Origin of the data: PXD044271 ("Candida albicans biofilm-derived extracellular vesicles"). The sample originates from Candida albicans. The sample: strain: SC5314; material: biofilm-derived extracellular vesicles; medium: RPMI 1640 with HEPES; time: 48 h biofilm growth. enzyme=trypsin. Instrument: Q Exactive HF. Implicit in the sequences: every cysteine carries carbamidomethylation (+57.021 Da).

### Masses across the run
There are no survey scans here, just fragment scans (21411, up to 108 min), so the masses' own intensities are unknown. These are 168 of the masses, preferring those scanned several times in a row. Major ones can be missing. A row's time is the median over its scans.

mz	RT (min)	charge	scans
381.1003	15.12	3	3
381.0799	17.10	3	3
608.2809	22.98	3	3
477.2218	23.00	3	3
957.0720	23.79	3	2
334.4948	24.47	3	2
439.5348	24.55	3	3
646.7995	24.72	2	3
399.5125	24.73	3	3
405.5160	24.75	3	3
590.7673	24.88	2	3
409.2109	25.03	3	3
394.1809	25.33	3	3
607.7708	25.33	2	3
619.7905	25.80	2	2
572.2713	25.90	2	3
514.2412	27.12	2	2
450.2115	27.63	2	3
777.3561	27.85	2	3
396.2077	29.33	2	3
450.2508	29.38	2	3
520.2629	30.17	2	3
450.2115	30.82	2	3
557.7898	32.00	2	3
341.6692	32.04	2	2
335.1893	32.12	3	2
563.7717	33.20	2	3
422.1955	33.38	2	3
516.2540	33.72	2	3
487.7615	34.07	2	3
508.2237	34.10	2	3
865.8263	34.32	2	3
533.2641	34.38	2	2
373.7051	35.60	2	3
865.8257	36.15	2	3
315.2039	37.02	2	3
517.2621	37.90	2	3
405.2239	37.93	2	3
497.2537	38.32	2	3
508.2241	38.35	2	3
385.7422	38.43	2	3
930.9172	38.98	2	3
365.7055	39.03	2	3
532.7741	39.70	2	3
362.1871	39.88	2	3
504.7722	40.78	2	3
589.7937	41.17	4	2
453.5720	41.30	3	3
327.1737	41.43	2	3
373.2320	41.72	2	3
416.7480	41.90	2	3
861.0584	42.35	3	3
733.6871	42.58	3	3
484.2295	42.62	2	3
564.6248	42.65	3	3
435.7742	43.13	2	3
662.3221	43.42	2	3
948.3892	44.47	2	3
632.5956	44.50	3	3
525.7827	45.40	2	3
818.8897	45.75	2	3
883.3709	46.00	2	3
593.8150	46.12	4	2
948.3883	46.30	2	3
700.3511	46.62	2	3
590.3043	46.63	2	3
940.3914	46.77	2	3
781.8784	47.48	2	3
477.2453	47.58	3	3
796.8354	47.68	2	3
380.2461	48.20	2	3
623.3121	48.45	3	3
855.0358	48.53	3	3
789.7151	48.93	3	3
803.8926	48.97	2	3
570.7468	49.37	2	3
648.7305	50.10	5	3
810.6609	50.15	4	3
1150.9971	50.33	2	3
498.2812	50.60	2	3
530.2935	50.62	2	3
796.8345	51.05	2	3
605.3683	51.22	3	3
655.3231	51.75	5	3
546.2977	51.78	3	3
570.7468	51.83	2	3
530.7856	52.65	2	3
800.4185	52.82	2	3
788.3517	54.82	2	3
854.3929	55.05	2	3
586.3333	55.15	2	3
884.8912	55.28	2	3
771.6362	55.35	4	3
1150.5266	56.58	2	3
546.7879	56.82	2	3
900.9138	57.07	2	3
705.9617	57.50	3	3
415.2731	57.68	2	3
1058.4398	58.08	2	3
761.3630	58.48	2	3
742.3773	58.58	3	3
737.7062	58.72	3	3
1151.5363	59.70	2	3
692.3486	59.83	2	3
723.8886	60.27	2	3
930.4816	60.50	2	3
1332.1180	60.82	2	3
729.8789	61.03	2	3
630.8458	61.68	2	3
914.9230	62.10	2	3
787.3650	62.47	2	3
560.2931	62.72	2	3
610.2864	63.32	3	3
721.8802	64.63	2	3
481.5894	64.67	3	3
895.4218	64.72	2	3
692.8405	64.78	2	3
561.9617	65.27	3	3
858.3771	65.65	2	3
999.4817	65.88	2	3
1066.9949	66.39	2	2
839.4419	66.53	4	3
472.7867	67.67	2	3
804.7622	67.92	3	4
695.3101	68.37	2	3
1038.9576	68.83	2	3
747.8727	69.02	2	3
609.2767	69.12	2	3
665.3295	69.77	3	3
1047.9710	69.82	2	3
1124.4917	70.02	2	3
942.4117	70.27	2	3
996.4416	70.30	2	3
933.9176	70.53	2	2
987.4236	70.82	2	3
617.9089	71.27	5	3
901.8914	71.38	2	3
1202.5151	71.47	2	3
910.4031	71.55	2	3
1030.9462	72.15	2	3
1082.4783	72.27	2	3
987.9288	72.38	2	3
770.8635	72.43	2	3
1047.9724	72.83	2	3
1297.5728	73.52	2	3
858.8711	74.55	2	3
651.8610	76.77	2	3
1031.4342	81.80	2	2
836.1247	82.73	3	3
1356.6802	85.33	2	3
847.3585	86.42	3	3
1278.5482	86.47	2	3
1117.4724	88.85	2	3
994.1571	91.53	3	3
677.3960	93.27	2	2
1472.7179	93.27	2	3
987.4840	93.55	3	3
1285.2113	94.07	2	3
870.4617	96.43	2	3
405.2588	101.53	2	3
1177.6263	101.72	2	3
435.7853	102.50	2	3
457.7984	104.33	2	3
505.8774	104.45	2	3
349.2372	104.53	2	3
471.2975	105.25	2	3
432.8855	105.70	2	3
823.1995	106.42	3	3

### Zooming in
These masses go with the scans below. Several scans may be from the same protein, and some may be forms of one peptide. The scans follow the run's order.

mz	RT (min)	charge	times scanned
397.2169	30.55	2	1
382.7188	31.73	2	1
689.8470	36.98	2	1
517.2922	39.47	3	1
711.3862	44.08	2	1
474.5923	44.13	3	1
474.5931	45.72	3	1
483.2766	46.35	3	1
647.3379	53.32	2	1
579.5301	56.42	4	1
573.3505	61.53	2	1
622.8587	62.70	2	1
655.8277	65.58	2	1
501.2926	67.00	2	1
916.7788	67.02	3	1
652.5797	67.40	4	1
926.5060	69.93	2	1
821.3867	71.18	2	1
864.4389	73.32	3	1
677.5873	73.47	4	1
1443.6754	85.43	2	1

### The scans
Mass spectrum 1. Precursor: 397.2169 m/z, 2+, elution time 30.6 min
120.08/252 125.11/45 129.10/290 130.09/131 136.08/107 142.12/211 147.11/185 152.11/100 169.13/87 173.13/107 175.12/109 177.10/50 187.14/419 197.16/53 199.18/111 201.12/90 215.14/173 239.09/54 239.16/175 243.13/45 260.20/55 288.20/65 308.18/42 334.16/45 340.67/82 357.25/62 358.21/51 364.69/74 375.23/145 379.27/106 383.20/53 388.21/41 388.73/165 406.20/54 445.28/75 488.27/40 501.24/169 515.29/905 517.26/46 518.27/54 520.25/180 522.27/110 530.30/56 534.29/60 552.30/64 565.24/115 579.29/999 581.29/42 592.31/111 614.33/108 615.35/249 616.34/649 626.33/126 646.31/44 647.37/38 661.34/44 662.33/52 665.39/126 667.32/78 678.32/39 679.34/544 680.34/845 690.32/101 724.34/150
Plausible peptides:
* LTGM(+15.99)SLR [0.99]
Protein: Glyceraldehyde-3-phosphate dehydrogenase (TDH3, Q5ADM7)
Labelled peaks:
ion	m/z
y1	175.12
a2	187.14
b2	215.14
y2	288.20
y6(2+)	340.67
y3-NH3	358.21
y3	375.23
precursor-H2O(2+)	388.21
y5-CH4SO	515.29
y4	522.27
y5	579.29
y6-CH4SO	616.34
y6-H2O	662.33
y6	680.34

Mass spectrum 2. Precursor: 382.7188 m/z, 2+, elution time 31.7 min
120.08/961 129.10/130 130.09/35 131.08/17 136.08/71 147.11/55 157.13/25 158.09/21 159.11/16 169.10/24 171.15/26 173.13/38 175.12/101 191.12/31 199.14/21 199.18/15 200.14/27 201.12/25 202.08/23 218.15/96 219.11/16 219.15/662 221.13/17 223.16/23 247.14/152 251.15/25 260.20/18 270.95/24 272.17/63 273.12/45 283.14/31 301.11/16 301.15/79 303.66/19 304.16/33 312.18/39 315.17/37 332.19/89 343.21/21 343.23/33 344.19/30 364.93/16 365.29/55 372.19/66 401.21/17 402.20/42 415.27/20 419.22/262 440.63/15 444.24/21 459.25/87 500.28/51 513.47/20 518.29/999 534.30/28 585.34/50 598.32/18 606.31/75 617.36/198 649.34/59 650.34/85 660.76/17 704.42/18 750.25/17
Plausible peptides:
* FVGDKAK [0.60]
Protein: LCCL domain-containing protein (CAALFM_C203150CA, A0A1D8PGT8), if the peptide is right
Labelled peaks:
ion	m/z
Imm-F	120.08
y1-H2O	129.10
y1-NH3	130.09
y1	147.11
y2-H2O	200.14
y2-NH3	201.12
y2	218.15
a2	219.15
b2	247.14
b6-NH3(2+)	301.15
b3	304.16
int DKA	315.17
int GDKA	372.19
y4-NH3	444.24
y5-H2O	500.28
y5	518.29
y6	617.36

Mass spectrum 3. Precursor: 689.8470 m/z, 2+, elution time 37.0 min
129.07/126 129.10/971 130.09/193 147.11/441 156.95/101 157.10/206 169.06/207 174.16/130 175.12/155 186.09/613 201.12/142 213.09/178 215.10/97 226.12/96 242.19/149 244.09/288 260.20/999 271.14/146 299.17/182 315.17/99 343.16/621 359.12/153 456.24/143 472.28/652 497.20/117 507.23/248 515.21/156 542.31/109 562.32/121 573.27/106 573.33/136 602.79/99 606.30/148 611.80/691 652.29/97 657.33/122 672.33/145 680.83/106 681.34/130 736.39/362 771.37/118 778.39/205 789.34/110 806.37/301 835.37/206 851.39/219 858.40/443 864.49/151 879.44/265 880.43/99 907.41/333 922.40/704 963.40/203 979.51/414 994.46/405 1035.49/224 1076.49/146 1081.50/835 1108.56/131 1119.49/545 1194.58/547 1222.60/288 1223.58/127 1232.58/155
Plausible peptides:
* GVNEDKYTPDLK [0.99]
Protein: Glyceraldehyde-3-phosphate dehydrogenase (TDH3, Q5ADM7)
Labelled peaks:
ion	m/z
a2	129.10
y1-NH3	130.09
y1	147.11
b2	157.10
int PD	213.09
y2-H2O	242.19
int NE	244.09
y2	260.20
b3	271.14
int VNE	343.16
int NED	359.12
y4	472.28
b5-H2O	497.20
b5	515.21
y5	573.33
y10-H2O(2+)	602.79
y10(2+)	611.80
precursor-NH3(2+)	681.34
y6	736.39
b7-NH3	789.34
b7	806.37
y7	864.49
b8	907.41
y8	979.51
y9	1108.56
b10	1119.49
y10	1222.60
b11	1232.58

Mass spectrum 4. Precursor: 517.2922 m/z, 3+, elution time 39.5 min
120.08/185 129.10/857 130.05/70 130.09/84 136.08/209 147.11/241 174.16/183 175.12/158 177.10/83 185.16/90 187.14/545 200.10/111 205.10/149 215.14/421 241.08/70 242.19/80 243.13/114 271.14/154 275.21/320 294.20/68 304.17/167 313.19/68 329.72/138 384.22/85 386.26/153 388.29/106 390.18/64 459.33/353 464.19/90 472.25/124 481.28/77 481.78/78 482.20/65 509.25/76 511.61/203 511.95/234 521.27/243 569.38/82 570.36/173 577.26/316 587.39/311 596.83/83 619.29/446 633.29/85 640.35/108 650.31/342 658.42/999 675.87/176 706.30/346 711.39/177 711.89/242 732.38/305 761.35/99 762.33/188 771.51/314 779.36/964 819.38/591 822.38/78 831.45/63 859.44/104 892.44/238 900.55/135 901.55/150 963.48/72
Plausible peptides:
* KAASYEEIAQAIKK [0.99]
Protein: Glyceraldehyde-3-phosphate dehydrogenase (TDH3, Q5ADM7)
Labelled peaks:
ion	m/z
y1-H2O	129.10
y1-NH3	130.09
Imm-Y	136.08
y1	147.11
int AQ	200.10
int EI-CO	215.14
int IK	242.19
int EI	243.13
int AQA	271.14
y2	275.21
y5(2+)	294.20
int IAQ	313.19
y6(2+)	329.72
int IAQA	384.22
y7(2+)	386.26
y3	388.29
b7(2+)	390.18
y4	459.33
precursor-NH3(3+)	511.61
precursor-NH3(3+) isotope	511.95
b5	521.27
y5-NH3	570.36
y5	587.39
y10(2+)	596.83
b6-NH3	633.29
y11(2+)	640.35
b6	650.31
y6	658.42
y12(2+)	675.87
y13(2+)	711.39
y13(2+) isotope	711.89
b7-H2O	761.35
b7-NH3	762.33
y7	771.51
b7	779.36
b8	892.44
y8	900.55
y8 isotope	901.55
b9	963.48

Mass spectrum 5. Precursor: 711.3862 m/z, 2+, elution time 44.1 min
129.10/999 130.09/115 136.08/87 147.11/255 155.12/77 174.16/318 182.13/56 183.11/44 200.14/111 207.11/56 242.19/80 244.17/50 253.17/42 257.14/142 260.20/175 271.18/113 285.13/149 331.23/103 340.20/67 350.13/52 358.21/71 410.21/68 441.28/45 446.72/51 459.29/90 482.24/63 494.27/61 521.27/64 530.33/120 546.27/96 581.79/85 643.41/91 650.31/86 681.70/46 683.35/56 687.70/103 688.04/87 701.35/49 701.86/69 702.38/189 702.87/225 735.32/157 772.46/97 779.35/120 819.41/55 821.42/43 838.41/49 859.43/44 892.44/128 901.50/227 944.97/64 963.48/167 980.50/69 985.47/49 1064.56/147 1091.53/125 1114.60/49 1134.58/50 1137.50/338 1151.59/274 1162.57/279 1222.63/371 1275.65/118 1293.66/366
Compared with scan 4, the neutral mass is about 128.10 Da lighter. The peaks in common include that scan's b5, b6, b7, b8, b9 and y1. Shifted by that mass: scan 4's y3 to 260.20 (y2 here), y4 to 331.23 (y3 here), y5 to 459.29 (y4 here), y6 to 530.33 (y5 here), y7 to 643.41 (y6 here).
Plausible peptides:
* KAASYEEIAQAIK [0.99]
Protein: Glyceraldehyde-3-phosphate dehydrogenase (TDH3, Q5ADM7)
Labelled peaks:
ion	m/z
y1-H2O	129.10
y1-NH3	130.09
Imm-Y	136.08
y1	147.11
b2-H2O	182.13
b2-NH3	183.11
b2	200.14
y2-H2O	242.19
b3-H2O	253.17
y2	260.20
b3	271.18
y3	331.23
b4-H2O	340.20
b4	358.21
y4-H2O	441.28
b8(2+)	446.72
y4	459.29
b9(2+)	482.24
b5	521.27
y5	530.33
b10(2+)	546.27
b11(2+)	581.79
y6	643.41
b6	650.31
precursor-H2O(2+)	702.38
precursor-NH3(2+)	702.87
y7	772.46
b7	779.35
b8	892.44
y8	901.50
b9	963.48
y9	1064.56
b10	1091.53
y10-NH3	1134.58
y10	1151.59
b11	1162.57
y11	1222.63
b12	1275.65
y12	1293.66

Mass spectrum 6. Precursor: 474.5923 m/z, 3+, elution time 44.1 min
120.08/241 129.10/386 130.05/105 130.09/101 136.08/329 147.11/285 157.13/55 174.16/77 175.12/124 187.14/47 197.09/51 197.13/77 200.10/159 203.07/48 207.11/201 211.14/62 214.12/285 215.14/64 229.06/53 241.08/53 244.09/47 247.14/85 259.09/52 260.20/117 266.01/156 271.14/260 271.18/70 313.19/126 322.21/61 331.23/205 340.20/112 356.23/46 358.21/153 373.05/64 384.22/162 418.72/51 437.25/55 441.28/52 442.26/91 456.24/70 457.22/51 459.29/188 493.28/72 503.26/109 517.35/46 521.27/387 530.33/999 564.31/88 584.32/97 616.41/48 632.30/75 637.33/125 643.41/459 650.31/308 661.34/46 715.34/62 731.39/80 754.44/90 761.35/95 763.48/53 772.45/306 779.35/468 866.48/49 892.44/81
Same neutral mass as scan 5, in a different charge state and at about the same time. Shared peaks include scan 5's b8, y1, y2, y3, y4, y5, y6 and y7.
Plausible peptides:
* KAASYEEIAQAIK [0.99]
Protein: Glyceraldehyde-3-phosphate dehydrogenase (TDH3, Q5ADM7)
Labelled peaks:
ion	m/z
y1-H2O	129.10
y1-NH3	130.09
Imm-Y	136.08
y1	147.11
int AQ	200.10
int EE-H2O	241.08
int EE	259.09
y2	260.20
int AQA	271.14
b3	271.18
int IAQ	313.19
y6(2+)	322.21
y3	331.23
b4-H2O	340.20
b4	358.21
int IAQA	384.22
y4-H2O	441.28
y4-NH3	442.26
y4	459.29
a5	493.28
b5-H2O	503.26
b5	521.27
y5	530.33
b6-H2O	632.30
y6	643.41
b6	650.31
y7-H2O	754.44
b7-H2O	761.35
y7	772.45
b7	779.35
b8	892.44

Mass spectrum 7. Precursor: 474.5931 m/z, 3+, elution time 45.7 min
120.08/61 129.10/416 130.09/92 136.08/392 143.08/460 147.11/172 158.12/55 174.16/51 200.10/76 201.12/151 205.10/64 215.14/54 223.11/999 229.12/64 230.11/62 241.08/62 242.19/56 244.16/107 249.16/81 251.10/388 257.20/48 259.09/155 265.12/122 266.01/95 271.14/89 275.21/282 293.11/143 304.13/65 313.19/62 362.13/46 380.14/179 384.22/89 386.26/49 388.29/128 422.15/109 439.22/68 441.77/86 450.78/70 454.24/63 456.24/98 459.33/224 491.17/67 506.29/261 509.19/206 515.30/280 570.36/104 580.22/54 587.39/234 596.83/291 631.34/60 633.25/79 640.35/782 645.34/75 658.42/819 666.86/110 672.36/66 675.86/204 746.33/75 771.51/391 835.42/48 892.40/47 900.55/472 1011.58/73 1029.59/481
Against scan 4, the neutral mass is about 128.10 Da lighter. Shared peaks include scan 4's y5, y6, y7, y7(2+), y8, y10(2+), y11(2+) and y12(2+).
Plausible peptides:
* AASYEEIAQAIKK [0.99]
Protein: Glyceraldehyde-3-phosphate dehydrogenase (TDH3, Q5ADM7)
Labelled peaks:
ion	m/z
y1-H2O	129.10
y1-NH3	130.09
Imm-Y	136.08
b2	143.08
y1	147.11
int AQ	200.10
int SY-CO	223.11
b3	230.11
int EE-H2O	241.08
int IK	242.19
int SY	251.10
y2-H2O	257.20
int EE	259.09
int YE-CO	265.12
int AQA	271.14
y2	275.21
int YE	293.11
int IAQ	313.19
int SYE-H2O	362.13
int SYE	380.14
int IAQA	384.22
y7(2+)	386.26
y3	388.29
int YEE	422.15
y8-H2O(2+)	441.77
y8(2+)	450.78
y4	459.33
y9-H2O(2+)	506.29
int SYEE	509.19
y9(2+)	515.30
y5-NH3	570.36
y5	587.39
y10(2+)	596.83
y11-H2O(2+)	631.34
b6-H2O	633.25
y11(2+)	640.35
y6	658.42
y12-H2O(2+)	666.86
y12(2+)	675.86
b7-H2O	746.33
y7	771.51
y8	900.55
y9-H2O	1011.58
y9	1029.59

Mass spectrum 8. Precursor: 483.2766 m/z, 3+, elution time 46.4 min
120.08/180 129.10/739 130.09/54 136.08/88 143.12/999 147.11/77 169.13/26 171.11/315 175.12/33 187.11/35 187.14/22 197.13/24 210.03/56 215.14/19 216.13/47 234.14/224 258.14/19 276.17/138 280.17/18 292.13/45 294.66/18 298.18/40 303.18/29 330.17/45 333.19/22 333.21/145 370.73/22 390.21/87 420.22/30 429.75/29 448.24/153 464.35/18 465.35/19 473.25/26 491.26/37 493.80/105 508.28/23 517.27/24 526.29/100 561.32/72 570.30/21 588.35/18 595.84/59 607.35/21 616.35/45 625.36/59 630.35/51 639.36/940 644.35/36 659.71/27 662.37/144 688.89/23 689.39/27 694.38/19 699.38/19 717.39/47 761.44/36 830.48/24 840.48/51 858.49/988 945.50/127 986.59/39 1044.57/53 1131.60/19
Plausible peptides:
* AVSGFKPVTIDVSK [0.99]
Protein: ATP synthase subunit d, mitochondrial (ATP7, Q59PV8)
Labelled peaks:
ion	m/z
Imm-F	120.08
y1-H2O	129.10
y1-NH3	130.09
a2	143.12
y1	147.11
int PV-CO	169.13
b2	171.11
int VS	187.11
int TI-CO	187.14
int PV	197.13
int TI	215.14
y2-H2O	216.13
y2	234.14
b3	258.14
int FK	276.17
int PVT-H2O	280.17
int SGF	292.13
int PVT	298.18
int TID	330.17
int GFK	333.19
y3	333.21
int SGFK	420.22
y8(2+)	429.75
y4	448.24
y9(2+)	493.80
int PVTID	526.29
y5	561.32
y11(2+)	595.84
int PVTIDV	625.36
y12-H2O(2+)	630.35
y12(2+)	639.36
y6	662.37
y13(2+)	688.89
y13(2+) isotope	689.39
y7	761.44
y8-H2O	840.48
y8	858.49
y9	986.59

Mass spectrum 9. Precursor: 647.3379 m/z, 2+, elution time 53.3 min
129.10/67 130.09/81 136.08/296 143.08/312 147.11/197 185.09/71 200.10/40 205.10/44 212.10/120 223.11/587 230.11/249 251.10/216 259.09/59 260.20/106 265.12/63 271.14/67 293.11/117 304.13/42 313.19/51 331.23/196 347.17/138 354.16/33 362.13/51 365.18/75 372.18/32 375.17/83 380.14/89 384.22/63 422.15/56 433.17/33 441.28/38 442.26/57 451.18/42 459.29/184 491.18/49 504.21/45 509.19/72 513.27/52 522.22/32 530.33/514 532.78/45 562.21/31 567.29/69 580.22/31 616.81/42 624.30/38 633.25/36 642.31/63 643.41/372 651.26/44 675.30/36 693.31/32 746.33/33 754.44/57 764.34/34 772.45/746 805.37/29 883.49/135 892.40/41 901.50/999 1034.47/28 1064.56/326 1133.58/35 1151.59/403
Against scan 6, the neutral mass is about 128.09 Da lighter. The peaks in common include scan 6's y1, y2, y3, y4, y5, y6 and y7. Shifted by that mass: that scan's b3 to 143.08 (b2 here), b4 to 230.11 (b3 here), b6 to 522.22 (b5 here), b7 to 651.26 (b6 here), b8 to 764.34 (b7 here).
Plausible peptides:
* AASYEEIAQAIK [0.99]
Protein: Glyceraldehyde-3-phosphate dehydrogenase (TDH3, Q5ADM7)
Labelled peaks:
ion	m/z
y1-H2O	129.10
y1-NH3	130.09
Imm-Y	136.08
b2	143.08
y1	147.11
int AQ	200.10
b3-H2O	212.10
int SY-CO	223.11
b3	230.11
int SY	251.10
int EE	259.09
y2	260.20
int YE-CO	265.12
int AQA	271.14
int YE	293.11
int IAQ	313.19
y3	331.23
int EEI-H2O	354.16
int SYE-H2O	362.13
int EEI	372.18
b4-H2O	375.17
int SYE	380.14
int IAQA	384.22
int YEE	422.15
y4-H2O	441.28
y4-NH3	442.26
int ASYE	451.18
y4	459.29
b5-H2O	504.21
int SYEE	509.19
b5	522.22
y5	530.33
y9(2+)	532.78
y10-H2O(2+)	567.29
b6-H2O	633.25
y6	643.41
b6	651.26
b7-H2O	746.33
y7-H2O	754.44
b7	764.34
y7	772.45
y8-H2O	883.49
y8	901.50
b10	1034.47
y9	1064.56
y10-H2O	1133.58
y10	1151.59

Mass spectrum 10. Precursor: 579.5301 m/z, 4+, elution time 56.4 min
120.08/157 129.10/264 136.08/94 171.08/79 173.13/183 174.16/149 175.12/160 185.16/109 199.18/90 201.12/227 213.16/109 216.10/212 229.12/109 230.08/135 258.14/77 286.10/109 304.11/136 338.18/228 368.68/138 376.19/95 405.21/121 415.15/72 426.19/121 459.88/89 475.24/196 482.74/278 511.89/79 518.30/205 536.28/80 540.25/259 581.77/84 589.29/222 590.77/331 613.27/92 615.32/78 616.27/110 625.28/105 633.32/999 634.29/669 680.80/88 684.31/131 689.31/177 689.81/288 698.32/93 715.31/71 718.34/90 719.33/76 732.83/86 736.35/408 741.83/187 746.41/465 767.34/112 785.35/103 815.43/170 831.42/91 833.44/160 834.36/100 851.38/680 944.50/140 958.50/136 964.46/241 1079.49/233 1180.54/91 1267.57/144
Plausible peptides:
* KEFIDLSSQSTDIDFNHYR [0.99]
Protein: ATP synthase subunit d, mitochondrial (ATP7, Q59PV8)
Labelled peaks:
ion	m/z
Imm-F	120.08
Imm-Y	136.08
int LS-CO	173.13
y1	175.12
int LS	201.12
int SQ	216.10
int ID	229.12
b2	258.14
int STD-H2O	286.10
int STD	304.11
y2	338.18
y5(2+)	368.68
int FID	376.19
b3	405.21
y6(2+)	426.19
y3	475.24
y7(2+)	482.74
b4	518.30
y8(2+)	540.25
y9-H2O(2+)	581.77
y4	589.29
y9(2+)	590.77
b5-H2O	615.32
y10-H2O(2+)	625.28
b5	633.32
y10(2+)	634.29
y11-H2O(2+)	689.31
y11-NH3(2+)	689.81
y11(2+)	698.32
y5-NH3	719.33
y12-H2O(2+)	732.83
y5	736.35
y12(2+)	741.83
b6	746.41
y13(2+)	785.35
b7-H2O	815.43
b7	833.44
y6-NH3	834.36
y6	851.38
y7	964.46
y8	1079.49
y9	1180.54
y10	1267.57

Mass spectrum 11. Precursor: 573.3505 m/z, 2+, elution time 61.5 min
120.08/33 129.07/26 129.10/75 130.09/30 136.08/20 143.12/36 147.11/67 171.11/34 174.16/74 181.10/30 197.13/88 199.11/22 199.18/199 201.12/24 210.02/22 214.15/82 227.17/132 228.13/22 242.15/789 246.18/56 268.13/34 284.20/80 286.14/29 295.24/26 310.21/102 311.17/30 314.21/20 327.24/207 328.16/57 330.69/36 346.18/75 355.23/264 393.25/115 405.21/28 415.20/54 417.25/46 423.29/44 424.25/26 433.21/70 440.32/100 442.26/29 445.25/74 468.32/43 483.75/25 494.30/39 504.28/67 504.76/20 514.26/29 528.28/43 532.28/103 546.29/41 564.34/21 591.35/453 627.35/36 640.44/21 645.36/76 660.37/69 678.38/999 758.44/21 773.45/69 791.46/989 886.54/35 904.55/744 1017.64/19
Plausible peptides:
* AGILLSPTFVK [0.99]
Protein: Glyceraldehyde-3-phosphate dehydrogenase (TDH3, Q5ADM7)
Labelled peaks:
ion	m/z
Imm-F	120.08
b2	129.07
y1-H2O	129.10
y1-NH3	130.09
int GI-CO	143.12
y1	147.11
int GI	171.11
int PT-H2O	181.10
int PT	199.11
int IL-CO	199.18
int LS	201.12
a3	214.15
int IL	227.17
b3	242.15
y2	246.18
int SPT-H2O	268.13
int GIL	284.20
int SPT	286.14
int LLS	314.21
a4	327.24
int PTF-H2O	328.16
y6-H2O(2+)	330.69
int PTF	346.18
b4	355.23
y3	393.25
int SPTF	433.21
a5	440.32
int PTFV	445.25
b5	468.32
y4	494.30
precursor-H2O(2+)	564.34
y5	591.35
y6-H2O	660.37
y6	678.38
y7-H2O	773.45
y7	791.46
y8-H2O	886.54
y8	904.55
y9	1017.64

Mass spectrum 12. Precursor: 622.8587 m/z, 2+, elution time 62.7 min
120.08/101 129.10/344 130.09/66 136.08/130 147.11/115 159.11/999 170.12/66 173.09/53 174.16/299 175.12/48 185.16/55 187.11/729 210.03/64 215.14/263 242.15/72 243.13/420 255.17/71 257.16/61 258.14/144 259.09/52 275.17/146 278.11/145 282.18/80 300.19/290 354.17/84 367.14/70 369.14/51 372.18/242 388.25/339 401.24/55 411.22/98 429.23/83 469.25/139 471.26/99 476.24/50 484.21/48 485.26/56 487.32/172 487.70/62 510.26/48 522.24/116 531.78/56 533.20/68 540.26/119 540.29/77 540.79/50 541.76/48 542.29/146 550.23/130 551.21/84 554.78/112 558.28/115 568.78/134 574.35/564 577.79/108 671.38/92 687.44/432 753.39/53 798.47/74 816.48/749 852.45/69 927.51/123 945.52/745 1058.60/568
Plausible peptides:
* SVLEEISVLQK [0.99]
Protein: ATP synthase subunit d, mitochondrial (ATP7, Q59PV8)
Labelled peaks:
ion	m/z
y1-H2O	129.10
y1-NH3	130.09
y1	147.11
a2	159.11
b2	187.11
int LE-CO	215.14
int LQ	242.15
int LE	243.13
y2-H2O	257.16
y2-NH3	258.14
int EE	259.09
y2	275.17
b3-H2O	282.18
b3	300.19
int LEE-H2O	354.17
int LEE	372.18
y3	388.25
a4	401.24
b4-H2O	411.22
b4	429.23
int LEEI	485.26
y4	487.32
b5-H2O	540.26
b5	558.28
y5	574.35
y6	687.44
y7-H2O	798.47
y7	816.48
y8-H2O	927.51
y8	945.52
y9	1058.60

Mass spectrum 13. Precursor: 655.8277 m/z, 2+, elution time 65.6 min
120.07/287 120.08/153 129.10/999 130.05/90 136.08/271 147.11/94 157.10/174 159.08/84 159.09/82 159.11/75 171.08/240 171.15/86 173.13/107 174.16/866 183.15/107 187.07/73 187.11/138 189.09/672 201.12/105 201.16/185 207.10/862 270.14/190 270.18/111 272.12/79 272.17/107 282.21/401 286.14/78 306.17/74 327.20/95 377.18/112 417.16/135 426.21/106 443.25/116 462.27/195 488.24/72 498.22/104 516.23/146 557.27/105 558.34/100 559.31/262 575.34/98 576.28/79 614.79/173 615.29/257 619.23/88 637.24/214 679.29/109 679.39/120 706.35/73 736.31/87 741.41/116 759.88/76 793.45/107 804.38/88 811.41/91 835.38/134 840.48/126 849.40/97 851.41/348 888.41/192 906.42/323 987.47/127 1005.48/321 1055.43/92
Plausible peptides:
* GVLGYTEDAVVST [0.99]
Protein: Glyceraldehyde-3-phosphate dehydrogenase (TDH3, Q5ADM7)
Labelled peaks:
ion	m/z
y1	120.07
a2	129.10
Imm-Y	136.08
b2	157.10
y2-H2O	189.09
y2	207.10
b3	270.18
int DAV	286.14
y3	306.17
b4	327.20
int TEDA	417.16
b8	835.38
b9-H2O	888.41
b9	906.42
b10-H2O	987.47
b10	1005.48

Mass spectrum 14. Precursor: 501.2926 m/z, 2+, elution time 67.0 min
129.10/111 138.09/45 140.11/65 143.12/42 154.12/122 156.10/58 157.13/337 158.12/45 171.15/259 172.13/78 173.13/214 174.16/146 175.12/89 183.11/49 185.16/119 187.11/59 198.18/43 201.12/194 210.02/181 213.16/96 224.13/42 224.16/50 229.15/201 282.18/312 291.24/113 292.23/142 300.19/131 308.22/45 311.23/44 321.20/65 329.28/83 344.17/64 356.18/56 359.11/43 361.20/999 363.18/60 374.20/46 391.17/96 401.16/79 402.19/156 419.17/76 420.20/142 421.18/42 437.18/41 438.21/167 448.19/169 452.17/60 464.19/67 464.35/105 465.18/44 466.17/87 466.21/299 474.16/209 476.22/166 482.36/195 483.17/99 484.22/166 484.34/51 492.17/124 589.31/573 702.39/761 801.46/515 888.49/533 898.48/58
Plausible peptides:
* LSVLLDWR [0.99]
Protein: Glycogen [starch] synthase (GSY1, Q5A850)
Labelled peaks:
ion	m/z
a2	173.13
y1	175.12
b2-H2O	183.11
int VL-CO	185.16
int SV	187.11
b2	201.12
int VL	213.16
b3-H2O	282.18
b3	300.19
y2-NH3	344.17
y2	361.20
y3	476.22
y4	589.31
y5	702.39
y6	801.46
y7	888.49

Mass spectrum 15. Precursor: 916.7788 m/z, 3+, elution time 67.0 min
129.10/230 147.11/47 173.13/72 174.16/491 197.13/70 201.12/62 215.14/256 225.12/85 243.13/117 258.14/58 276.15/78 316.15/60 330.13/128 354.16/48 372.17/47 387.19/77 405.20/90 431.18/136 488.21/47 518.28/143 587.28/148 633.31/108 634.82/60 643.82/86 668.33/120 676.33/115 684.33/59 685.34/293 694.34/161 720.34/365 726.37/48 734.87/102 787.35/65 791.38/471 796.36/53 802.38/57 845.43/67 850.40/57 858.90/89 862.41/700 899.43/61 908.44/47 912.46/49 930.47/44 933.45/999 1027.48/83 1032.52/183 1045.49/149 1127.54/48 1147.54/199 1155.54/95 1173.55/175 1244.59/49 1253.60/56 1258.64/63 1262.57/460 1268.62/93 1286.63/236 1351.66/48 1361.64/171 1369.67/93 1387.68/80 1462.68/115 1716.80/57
Plausible peptides:
* EIESARPFDQLTVDDVAAASDLEEK [0.99]
Protein: ATP synthase subunit d, mitochondrial (ATP7, Q59PV8)
Labelled peaks:
ion	m/z
y1-H2O	129.10
y1	147.11
int TV-CO	173.13
int TV	201.12
a2	215.14
b2-H2O	225.12
b2	243.13
y2-H2O	258.14
y2	276.15
int TVD	316.15
int VDD	330.13
b3-H2O	354.16
b3	372.17
y3-H2O	387.19
y3	405.20
int TVDD	431.18
int PFDQ	488.21
y4	518.28
b10(2+)	587.28
y5	633.31
b11-H2O(2+)	634.82
b11(2+)	643.82
b6-H2O	668.33
b12-H2O(2+)	685.34
b12(2+)	694.34
y6	720.34
b13-H2O(2+)	734.87
y7	791.38
b15(2+)	858.90
y8	862.41
b16-H2O(2+)	899.43
b16(2+)	908.44
b8-H2O	912.46
b8	930.47
y9	933.45
b9-H2O	1027.48
y10	1032.52
b9	1045.49
y11	1147.54
b10-H2O	1155.54
b10	1173.55
y23-H2O(2+)	1244.59
y23(2+)	1253.60
a11	1258.64
y12	1262.57
b11-H2O	1268.62
b11	1286.63
y13	1361.64
b12-H2O	1369.67
b12	1387.68
y14	1462.68
b15	1716.80

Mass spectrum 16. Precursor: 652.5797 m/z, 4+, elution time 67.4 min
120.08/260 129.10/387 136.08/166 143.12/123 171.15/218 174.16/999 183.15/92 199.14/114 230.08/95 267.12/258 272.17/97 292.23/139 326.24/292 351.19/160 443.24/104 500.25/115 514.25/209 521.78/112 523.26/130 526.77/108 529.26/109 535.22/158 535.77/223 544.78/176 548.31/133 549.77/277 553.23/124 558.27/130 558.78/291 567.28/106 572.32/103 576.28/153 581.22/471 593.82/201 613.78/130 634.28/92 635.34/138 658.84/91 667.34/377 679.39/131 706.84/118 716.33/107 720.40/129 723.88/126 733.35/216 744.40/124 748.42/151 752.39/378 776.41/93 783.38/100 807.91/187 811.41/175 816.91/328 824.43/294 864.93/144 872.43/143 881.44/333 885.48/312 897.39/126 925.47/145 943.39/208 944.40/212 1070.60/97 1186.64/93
Plausible peptides:
* VVNDTFGIEEGLM(+15.99)TTVHSITATQK [0.99]
Protein: Glyceraldehyde-3-phosphate dehydrogenase (TDH3, Q5ADM7)
Labelled peaks:
ion	m/z
Imm-F	120.08
y1-H2O	129.10
a2	171.15
b2	199.14
y8(2+)	443.24
b5	529.26
y5	548.31
y11(2+)	593.82
y12-CH4SO(2+)	635.34
y12(2+)	667.34
b7-NH3	716.33
y14-CH4SO(2+)	720.40
y13(2+)	723.88
b7	733.35
y7	748.42
y14(2+)	752.39
y15-H2O(2+)	807.91
y15(2+)	816.91
y16-H2O(2+)	872.43
y16(2+)	881.44
y8	885.48
y11	1186.64

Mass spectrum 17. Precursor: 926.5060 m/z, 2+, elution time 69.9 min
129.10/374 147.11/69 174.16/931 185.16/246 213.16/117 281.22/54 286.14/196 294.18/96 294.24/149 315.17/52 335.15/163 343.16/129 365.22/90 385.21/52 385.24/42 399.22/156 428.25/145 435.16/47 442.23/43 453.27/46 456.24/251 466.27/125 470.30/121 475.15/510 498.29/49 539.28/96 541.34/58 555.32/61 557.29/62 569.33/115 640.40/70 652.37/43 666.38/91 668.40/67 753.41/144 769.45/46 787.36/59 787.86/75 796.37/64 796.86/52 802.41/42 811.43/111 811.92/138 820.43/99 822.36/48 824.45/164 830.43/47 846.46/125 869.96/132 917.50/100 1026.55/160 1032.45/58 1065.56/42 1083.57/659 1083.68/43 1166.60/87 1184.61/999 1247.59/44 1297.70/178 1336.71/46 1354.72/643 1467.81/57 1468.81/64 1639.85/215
Plausible peptides:
* LVN(+0.98)GLGLTGTTASSLTAFK [0.98]
Protein: ATP synthase subunit d, mitochondrial (ATP7, Q59PV8)
Labelled peaks:
ion	m/z
y1-H2O	129.10
y1	147.11
a2	185.16
b2	213.16
int N(+0.98)GL	286.14
y2	294.18
int N(+0.98)GLG	343.16
y3	365.22
b4	385.21
int LGLT	385.24
y4	466.27
a5	470.30
b5	498.29
b6	555.32
a7	640.40
y6	666.38
b7	668.40
y7	753.41
b8	769.45
y17-H2O(2+)	811.43
y17-NH3(2+)	811.92
y17(2+)	820.43
y8	824.45
y18(2+)	869.96
precursor-H2O(2+)	917.50
y10	1026.55
y11-H2O	1065.56
y11	1083.57
y12-H2O	1166.60
y12	1184.61
y13	1297.70
y14-H2O	1336.71
y14	1354.72
y15	1467.81
y15 isotope	1468.81
y17	1639.85

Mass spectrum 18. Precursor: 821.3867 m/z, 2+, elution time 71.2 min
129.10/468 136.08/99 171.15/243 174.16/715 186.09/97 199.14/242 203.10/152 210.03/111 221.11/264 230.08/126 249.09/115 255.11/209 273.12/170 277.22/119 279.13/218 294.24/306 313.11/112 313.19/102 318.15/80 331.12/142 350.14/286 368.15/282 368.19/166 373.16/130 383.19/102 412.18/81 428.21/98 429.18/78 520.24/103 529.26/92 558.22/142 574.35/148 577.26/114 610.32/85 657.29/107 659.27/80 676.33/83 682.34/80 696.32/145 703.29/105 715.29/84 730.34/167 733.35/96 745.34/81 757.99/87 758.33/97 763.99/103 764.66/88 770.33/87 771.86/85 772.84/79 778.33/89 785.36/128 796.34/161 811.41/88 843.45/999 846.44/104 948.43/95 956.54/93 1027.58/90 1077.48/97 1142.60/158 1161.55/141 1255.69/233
Against scan 16, the neutral mass is about 965.53 Da lighter. The peaks in common include that scan's b2, b5 and b7. Moved by the same mass: scan 16's y11 to 221.11 (y2 here).
Plausible peptides:
* VVNDTFGIEEGLM(+15.99)TT [0.99]
Protein: Glyceraldehyde-3-phosphate dehydrogenase (TDH3, Q5ADM7)
Labelled peaks:
ion	m/z
a2	171.15
b2	199.14
y2-H2O	203.10
y2	221.11
int NDT-H2O	313.11
b3	313.19
int GLM(+15.99)	318.15
int NDT	331.12
y3-H2O	350.14
y3	368.15
b4	428.21
y5-H2O	520.24
b5	529.26
b6	676.33
b7	733.35
y7-H2O	778.33
y7	796.34
b8	846.44
y9-H2O	948.43
b11	1161.55

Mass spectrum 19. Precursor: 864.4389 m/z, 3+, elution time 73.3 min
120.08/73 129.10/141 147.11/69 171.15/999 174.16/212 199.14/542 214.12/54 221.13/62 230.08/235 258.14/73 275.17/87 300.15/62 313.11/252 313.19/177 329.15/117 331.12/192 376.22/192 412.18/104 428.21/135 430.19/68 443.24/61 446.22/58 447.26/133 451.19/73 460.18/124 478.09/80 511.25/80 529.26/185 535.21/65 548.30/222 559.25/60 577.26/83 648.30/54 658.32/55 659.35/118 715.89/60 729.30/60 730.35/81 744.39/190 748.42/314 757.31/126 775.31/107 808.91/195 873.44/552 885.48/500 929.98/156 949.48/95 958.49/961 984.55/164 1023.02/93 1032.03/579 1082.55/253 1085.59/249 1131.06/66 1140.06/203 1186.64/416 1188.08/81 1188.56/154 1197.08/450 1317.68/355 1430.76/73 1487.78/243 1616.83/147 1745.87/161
Relative to scan 16, the neutral mass is about 15.99 Da lighter. The peaks in common include that scan's b2, b5, y5, y7, y8, y8(2+) and y11. Shifted by that mass, divided by the ion's charge: scan 16's y12(2+) to 659.35, y13(2+) to 715.89, y14(2+) to 744.39, y15(2+) to 808.91, y16(2+) to 873.44.
Plausible peptides:
* VVNDTFGIEEGLMTTVHSITATQK [0.99]
Protein: Glyceraldehyde-3-phosphate dehydrogenase (TDH3, Q5ADM7)
Labelled peaks:
ion	m/z
Imm-F	120.08
y1-H2O	129.10
y1	147.11
a2	171.15
b2	199.14
int VN	214.12
int ND	230.08
y2-NH3	258.14
y2	275.17
int GIE	300.15
int NDT-H2O	313.11
b3	313.19
int VND	329.15
int NDT	331.12
y3	376.22
b4	428.21
int VNDT	430.19
y8(2+)	443.24
y4	447.26
b5-H2O	511.25
b5	529.26
y5	548.30
b6-H2O	658.32
y12(2+)	659.35
y13(2+)	715.89
y14(2+)	744.39
y7	748.42
y15(2+)	808.91
y16(2+)	873.44
y8	885.48
y17(2+)	929.98
y18-H2O(2+)	949.48
y18(2+)	958.49
y9	984.55
y19-H2O(2+)	1023.02
y19(2+)	1032.03
y20(2+)	1082.55
y10	1085.59
y21-H2O(2+)	1131.06
y21(2+)	1140.06
y11	1186.64
y22-H2O(2+)	1188.08
y22-NH3(2+)	1188.56
y22(2+)	1197.08
y12	1317.68
y13	1430.76
y14	1487.78
y15	1616.83
y16	1745.87

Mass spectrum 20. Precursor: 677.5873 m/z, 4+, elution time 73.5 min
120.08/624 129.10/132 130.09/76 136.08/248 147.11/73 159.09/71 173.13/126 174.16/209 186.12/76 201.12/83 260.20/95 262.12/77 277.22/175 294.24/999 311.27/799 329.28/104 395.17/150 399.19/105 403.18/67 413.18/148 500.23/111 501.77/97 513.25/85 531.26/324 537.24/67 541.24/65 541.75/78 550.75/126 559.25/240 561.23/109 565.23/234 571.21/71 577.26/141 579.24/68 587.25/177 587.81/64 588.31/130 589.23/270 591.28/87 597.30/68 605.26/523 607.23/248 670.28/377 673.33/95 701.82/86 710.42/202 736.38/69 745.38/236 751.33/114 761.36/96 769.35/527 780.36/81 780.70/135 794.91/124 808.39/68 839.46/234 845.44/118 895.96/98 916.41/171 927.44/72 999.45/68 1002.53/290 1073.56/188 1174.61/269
Plausible peptides:
* SATHSADVFTTVSDITAYEAEHLLK via the M+1 peak [0.99]
Protein: Glycogen [starch] synthase (GSY1, Q5A850)
Labelled peaks:
ion	m/z
Imm-F	120.08
y1-H2O	129.10
y1-NH3	130.09
Imm-Y	136.08
y1	147.11
int TV-CO	173.13
int TV	201.12
y2	260.20
int TVSD	403.18
b10-H2O(2+)	500.23
y8(2+)	501.77
b6-H2O	537.24
b11-H2O(2+)	550.75
y10(2+)	587.81
y10(2+) isotope	588.31
b7	670.28
y6	710.42
y13-H2O(2+)	736.38
y13(2+)	745.38
b8-H2O	751.33
b8	769.35
y14(2+)	794.91
b16-H2O(2+)	808.39
y7	839.46
y15(2+)	845.44
y16(2+)	895.96
b9	916.41
b10-H2O	999.45
y8	1002.53
y9	1073.56
y10	1174.61

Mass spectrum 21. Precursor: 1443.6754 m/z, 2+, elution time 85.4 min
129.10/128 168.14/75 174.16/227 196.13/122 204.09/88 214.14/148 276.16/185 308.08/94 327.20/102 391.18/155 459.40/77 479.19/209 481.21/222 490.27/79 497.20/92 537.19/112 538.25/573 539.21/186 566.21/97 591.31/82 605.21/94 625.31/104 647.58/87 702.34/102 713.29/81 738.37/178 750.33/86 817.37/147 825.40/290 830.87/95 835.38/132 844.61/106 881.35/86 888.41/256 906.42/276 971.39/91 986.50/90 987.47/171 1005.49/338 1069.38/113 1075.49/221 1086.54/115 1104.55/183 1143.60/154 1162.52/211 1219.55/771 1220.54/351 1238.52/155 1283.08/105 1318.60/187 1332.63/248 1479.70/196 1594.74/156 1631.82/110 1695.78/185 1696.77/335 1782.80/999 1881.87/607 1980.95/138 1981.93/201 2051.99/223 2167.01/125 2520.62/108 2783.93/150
Relative to scan 13, this peptide measures about 1575.70 Da heavier. Recurring here: that scan's b4, b8, b9 and b10. Shifted by that mass: scan 13's y1 to 1695.78 (y15 here), y2 to 1782.80 (y16 here), y3 to 1881.87 (y17 here).
Plausible peptides:
* GVLGYTEDAVVSTDFLGSSYSSIFDEK [0.99]
Protein: Glyceraldehyde-3-phosphate dehydrogenase (TDH3, Q5ADM7)
Labelled peaks:
ion	m/z
a2	129.10
y2	276.16
b4	327.20
y3	391.18
b5	490.27
y4	538.25
b6	591.31
b7-H2O	702.34
y6	738.37
b8-H2O	817.37
y7	825.40
b8	835.38
b9-H2O	888.41
b9	906.42
b10-H2O	987.47
b10	1005.49
y9	1075.49
b11-H2O	1086.54
b11	1104.55
y10	1162.52
y11	1219.55
y12	1332.63
y13	1479.70
y14	1594.74
y15	1695.78
y16	1782.80
y17	1881.87
y18	1980.95
y19	2051.99
y20	2167.01

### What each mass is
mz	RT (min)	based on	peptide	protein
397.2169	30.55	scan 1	LTGM(+15.99)SLR	TDH3
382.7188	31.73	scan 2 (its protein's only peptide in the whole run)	FVGDKAK (uncertain)	LCCL domain-containing protein (A0A1D8PGT8), if the peptide is right (rests on one peptide)
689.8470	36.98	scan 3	GVNEDKYTPDLK	TDH3
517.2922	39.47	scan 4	KAASYEEIAQAIKK	TDH3
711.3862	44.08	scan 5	KAASYEEIAQAIK	TDH3
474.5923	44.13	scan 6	KAASYEEIAQAIK	TDH3
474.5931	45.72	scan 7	AASYEEIAQAIKK	TDH3
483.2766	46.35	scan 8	AVSGFKPVTIDVSK	ATP7
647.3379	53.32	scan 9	AASYEEIAQAIK	TDH3
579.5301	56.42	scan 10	KEFIDLSSQSTDIDFNHYR	ATP7
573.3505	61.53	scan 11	AGILLSPTFVK	TDH3
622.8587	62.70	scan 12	SVLEEISVLQK	ATP7
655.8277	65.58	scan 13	GVLGYTEDAVVST	TDH3
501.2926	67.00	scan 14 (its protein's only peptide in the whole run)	LSVLLDWR	GSY1 (rests on one peptide)
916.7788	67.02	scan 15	EIESARPFDQLTVDDVAAASDLEEK	ATP7
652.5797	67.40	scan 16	VVNDTFGIEEGLM(+15.99)TTVHSITATQK	TDH3
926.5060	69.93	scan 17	LVN(+0.98)GLGLTGTTASSLTAFK	ATP7
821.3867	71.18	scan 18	VVNDTFGIEEGLM(+15.99)TT	TDH3
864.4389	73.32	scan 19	VVNDTFGIEEGLMTTVHSITATQK	TDH3
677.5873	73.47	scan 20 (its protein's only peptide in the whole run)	SATHSADVFTTVSDITAYEAEHLLK via the M+1 peak	GSY1 (rests on one peptide)
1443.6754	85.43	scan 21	GVLGYTEDAVVSTDFLGSSYSSIFDEK	TDH3

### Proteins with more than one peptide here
- Scans 1, 3, 4, 5, 6, 7, 9, 11, 13, 16, 18, 19 and 21: 11 peptides of Glyceraldehyde-3-phosphate dehydrogenase (TDH3, Q5ADM7). These scans cover residues 133-144, 162-185, 227-233, 250-263 and 271-308 of its 335 residues.
- Scans 8, 10, 12, 15 and 17: 5 peptides of ATP synthase subunit d, mitochondrial (ATP7, Q59PV8). These scans cover residues 17-35, 43-61, 76-89, 111-121 and 125-149 of its 174 residues.
- Scans 14 and 20: 2 peptides of Glycogen [starch] synthase (GSY1, Q5A850). These scans cover residues 227-251 and 581-588 of its 661 residues.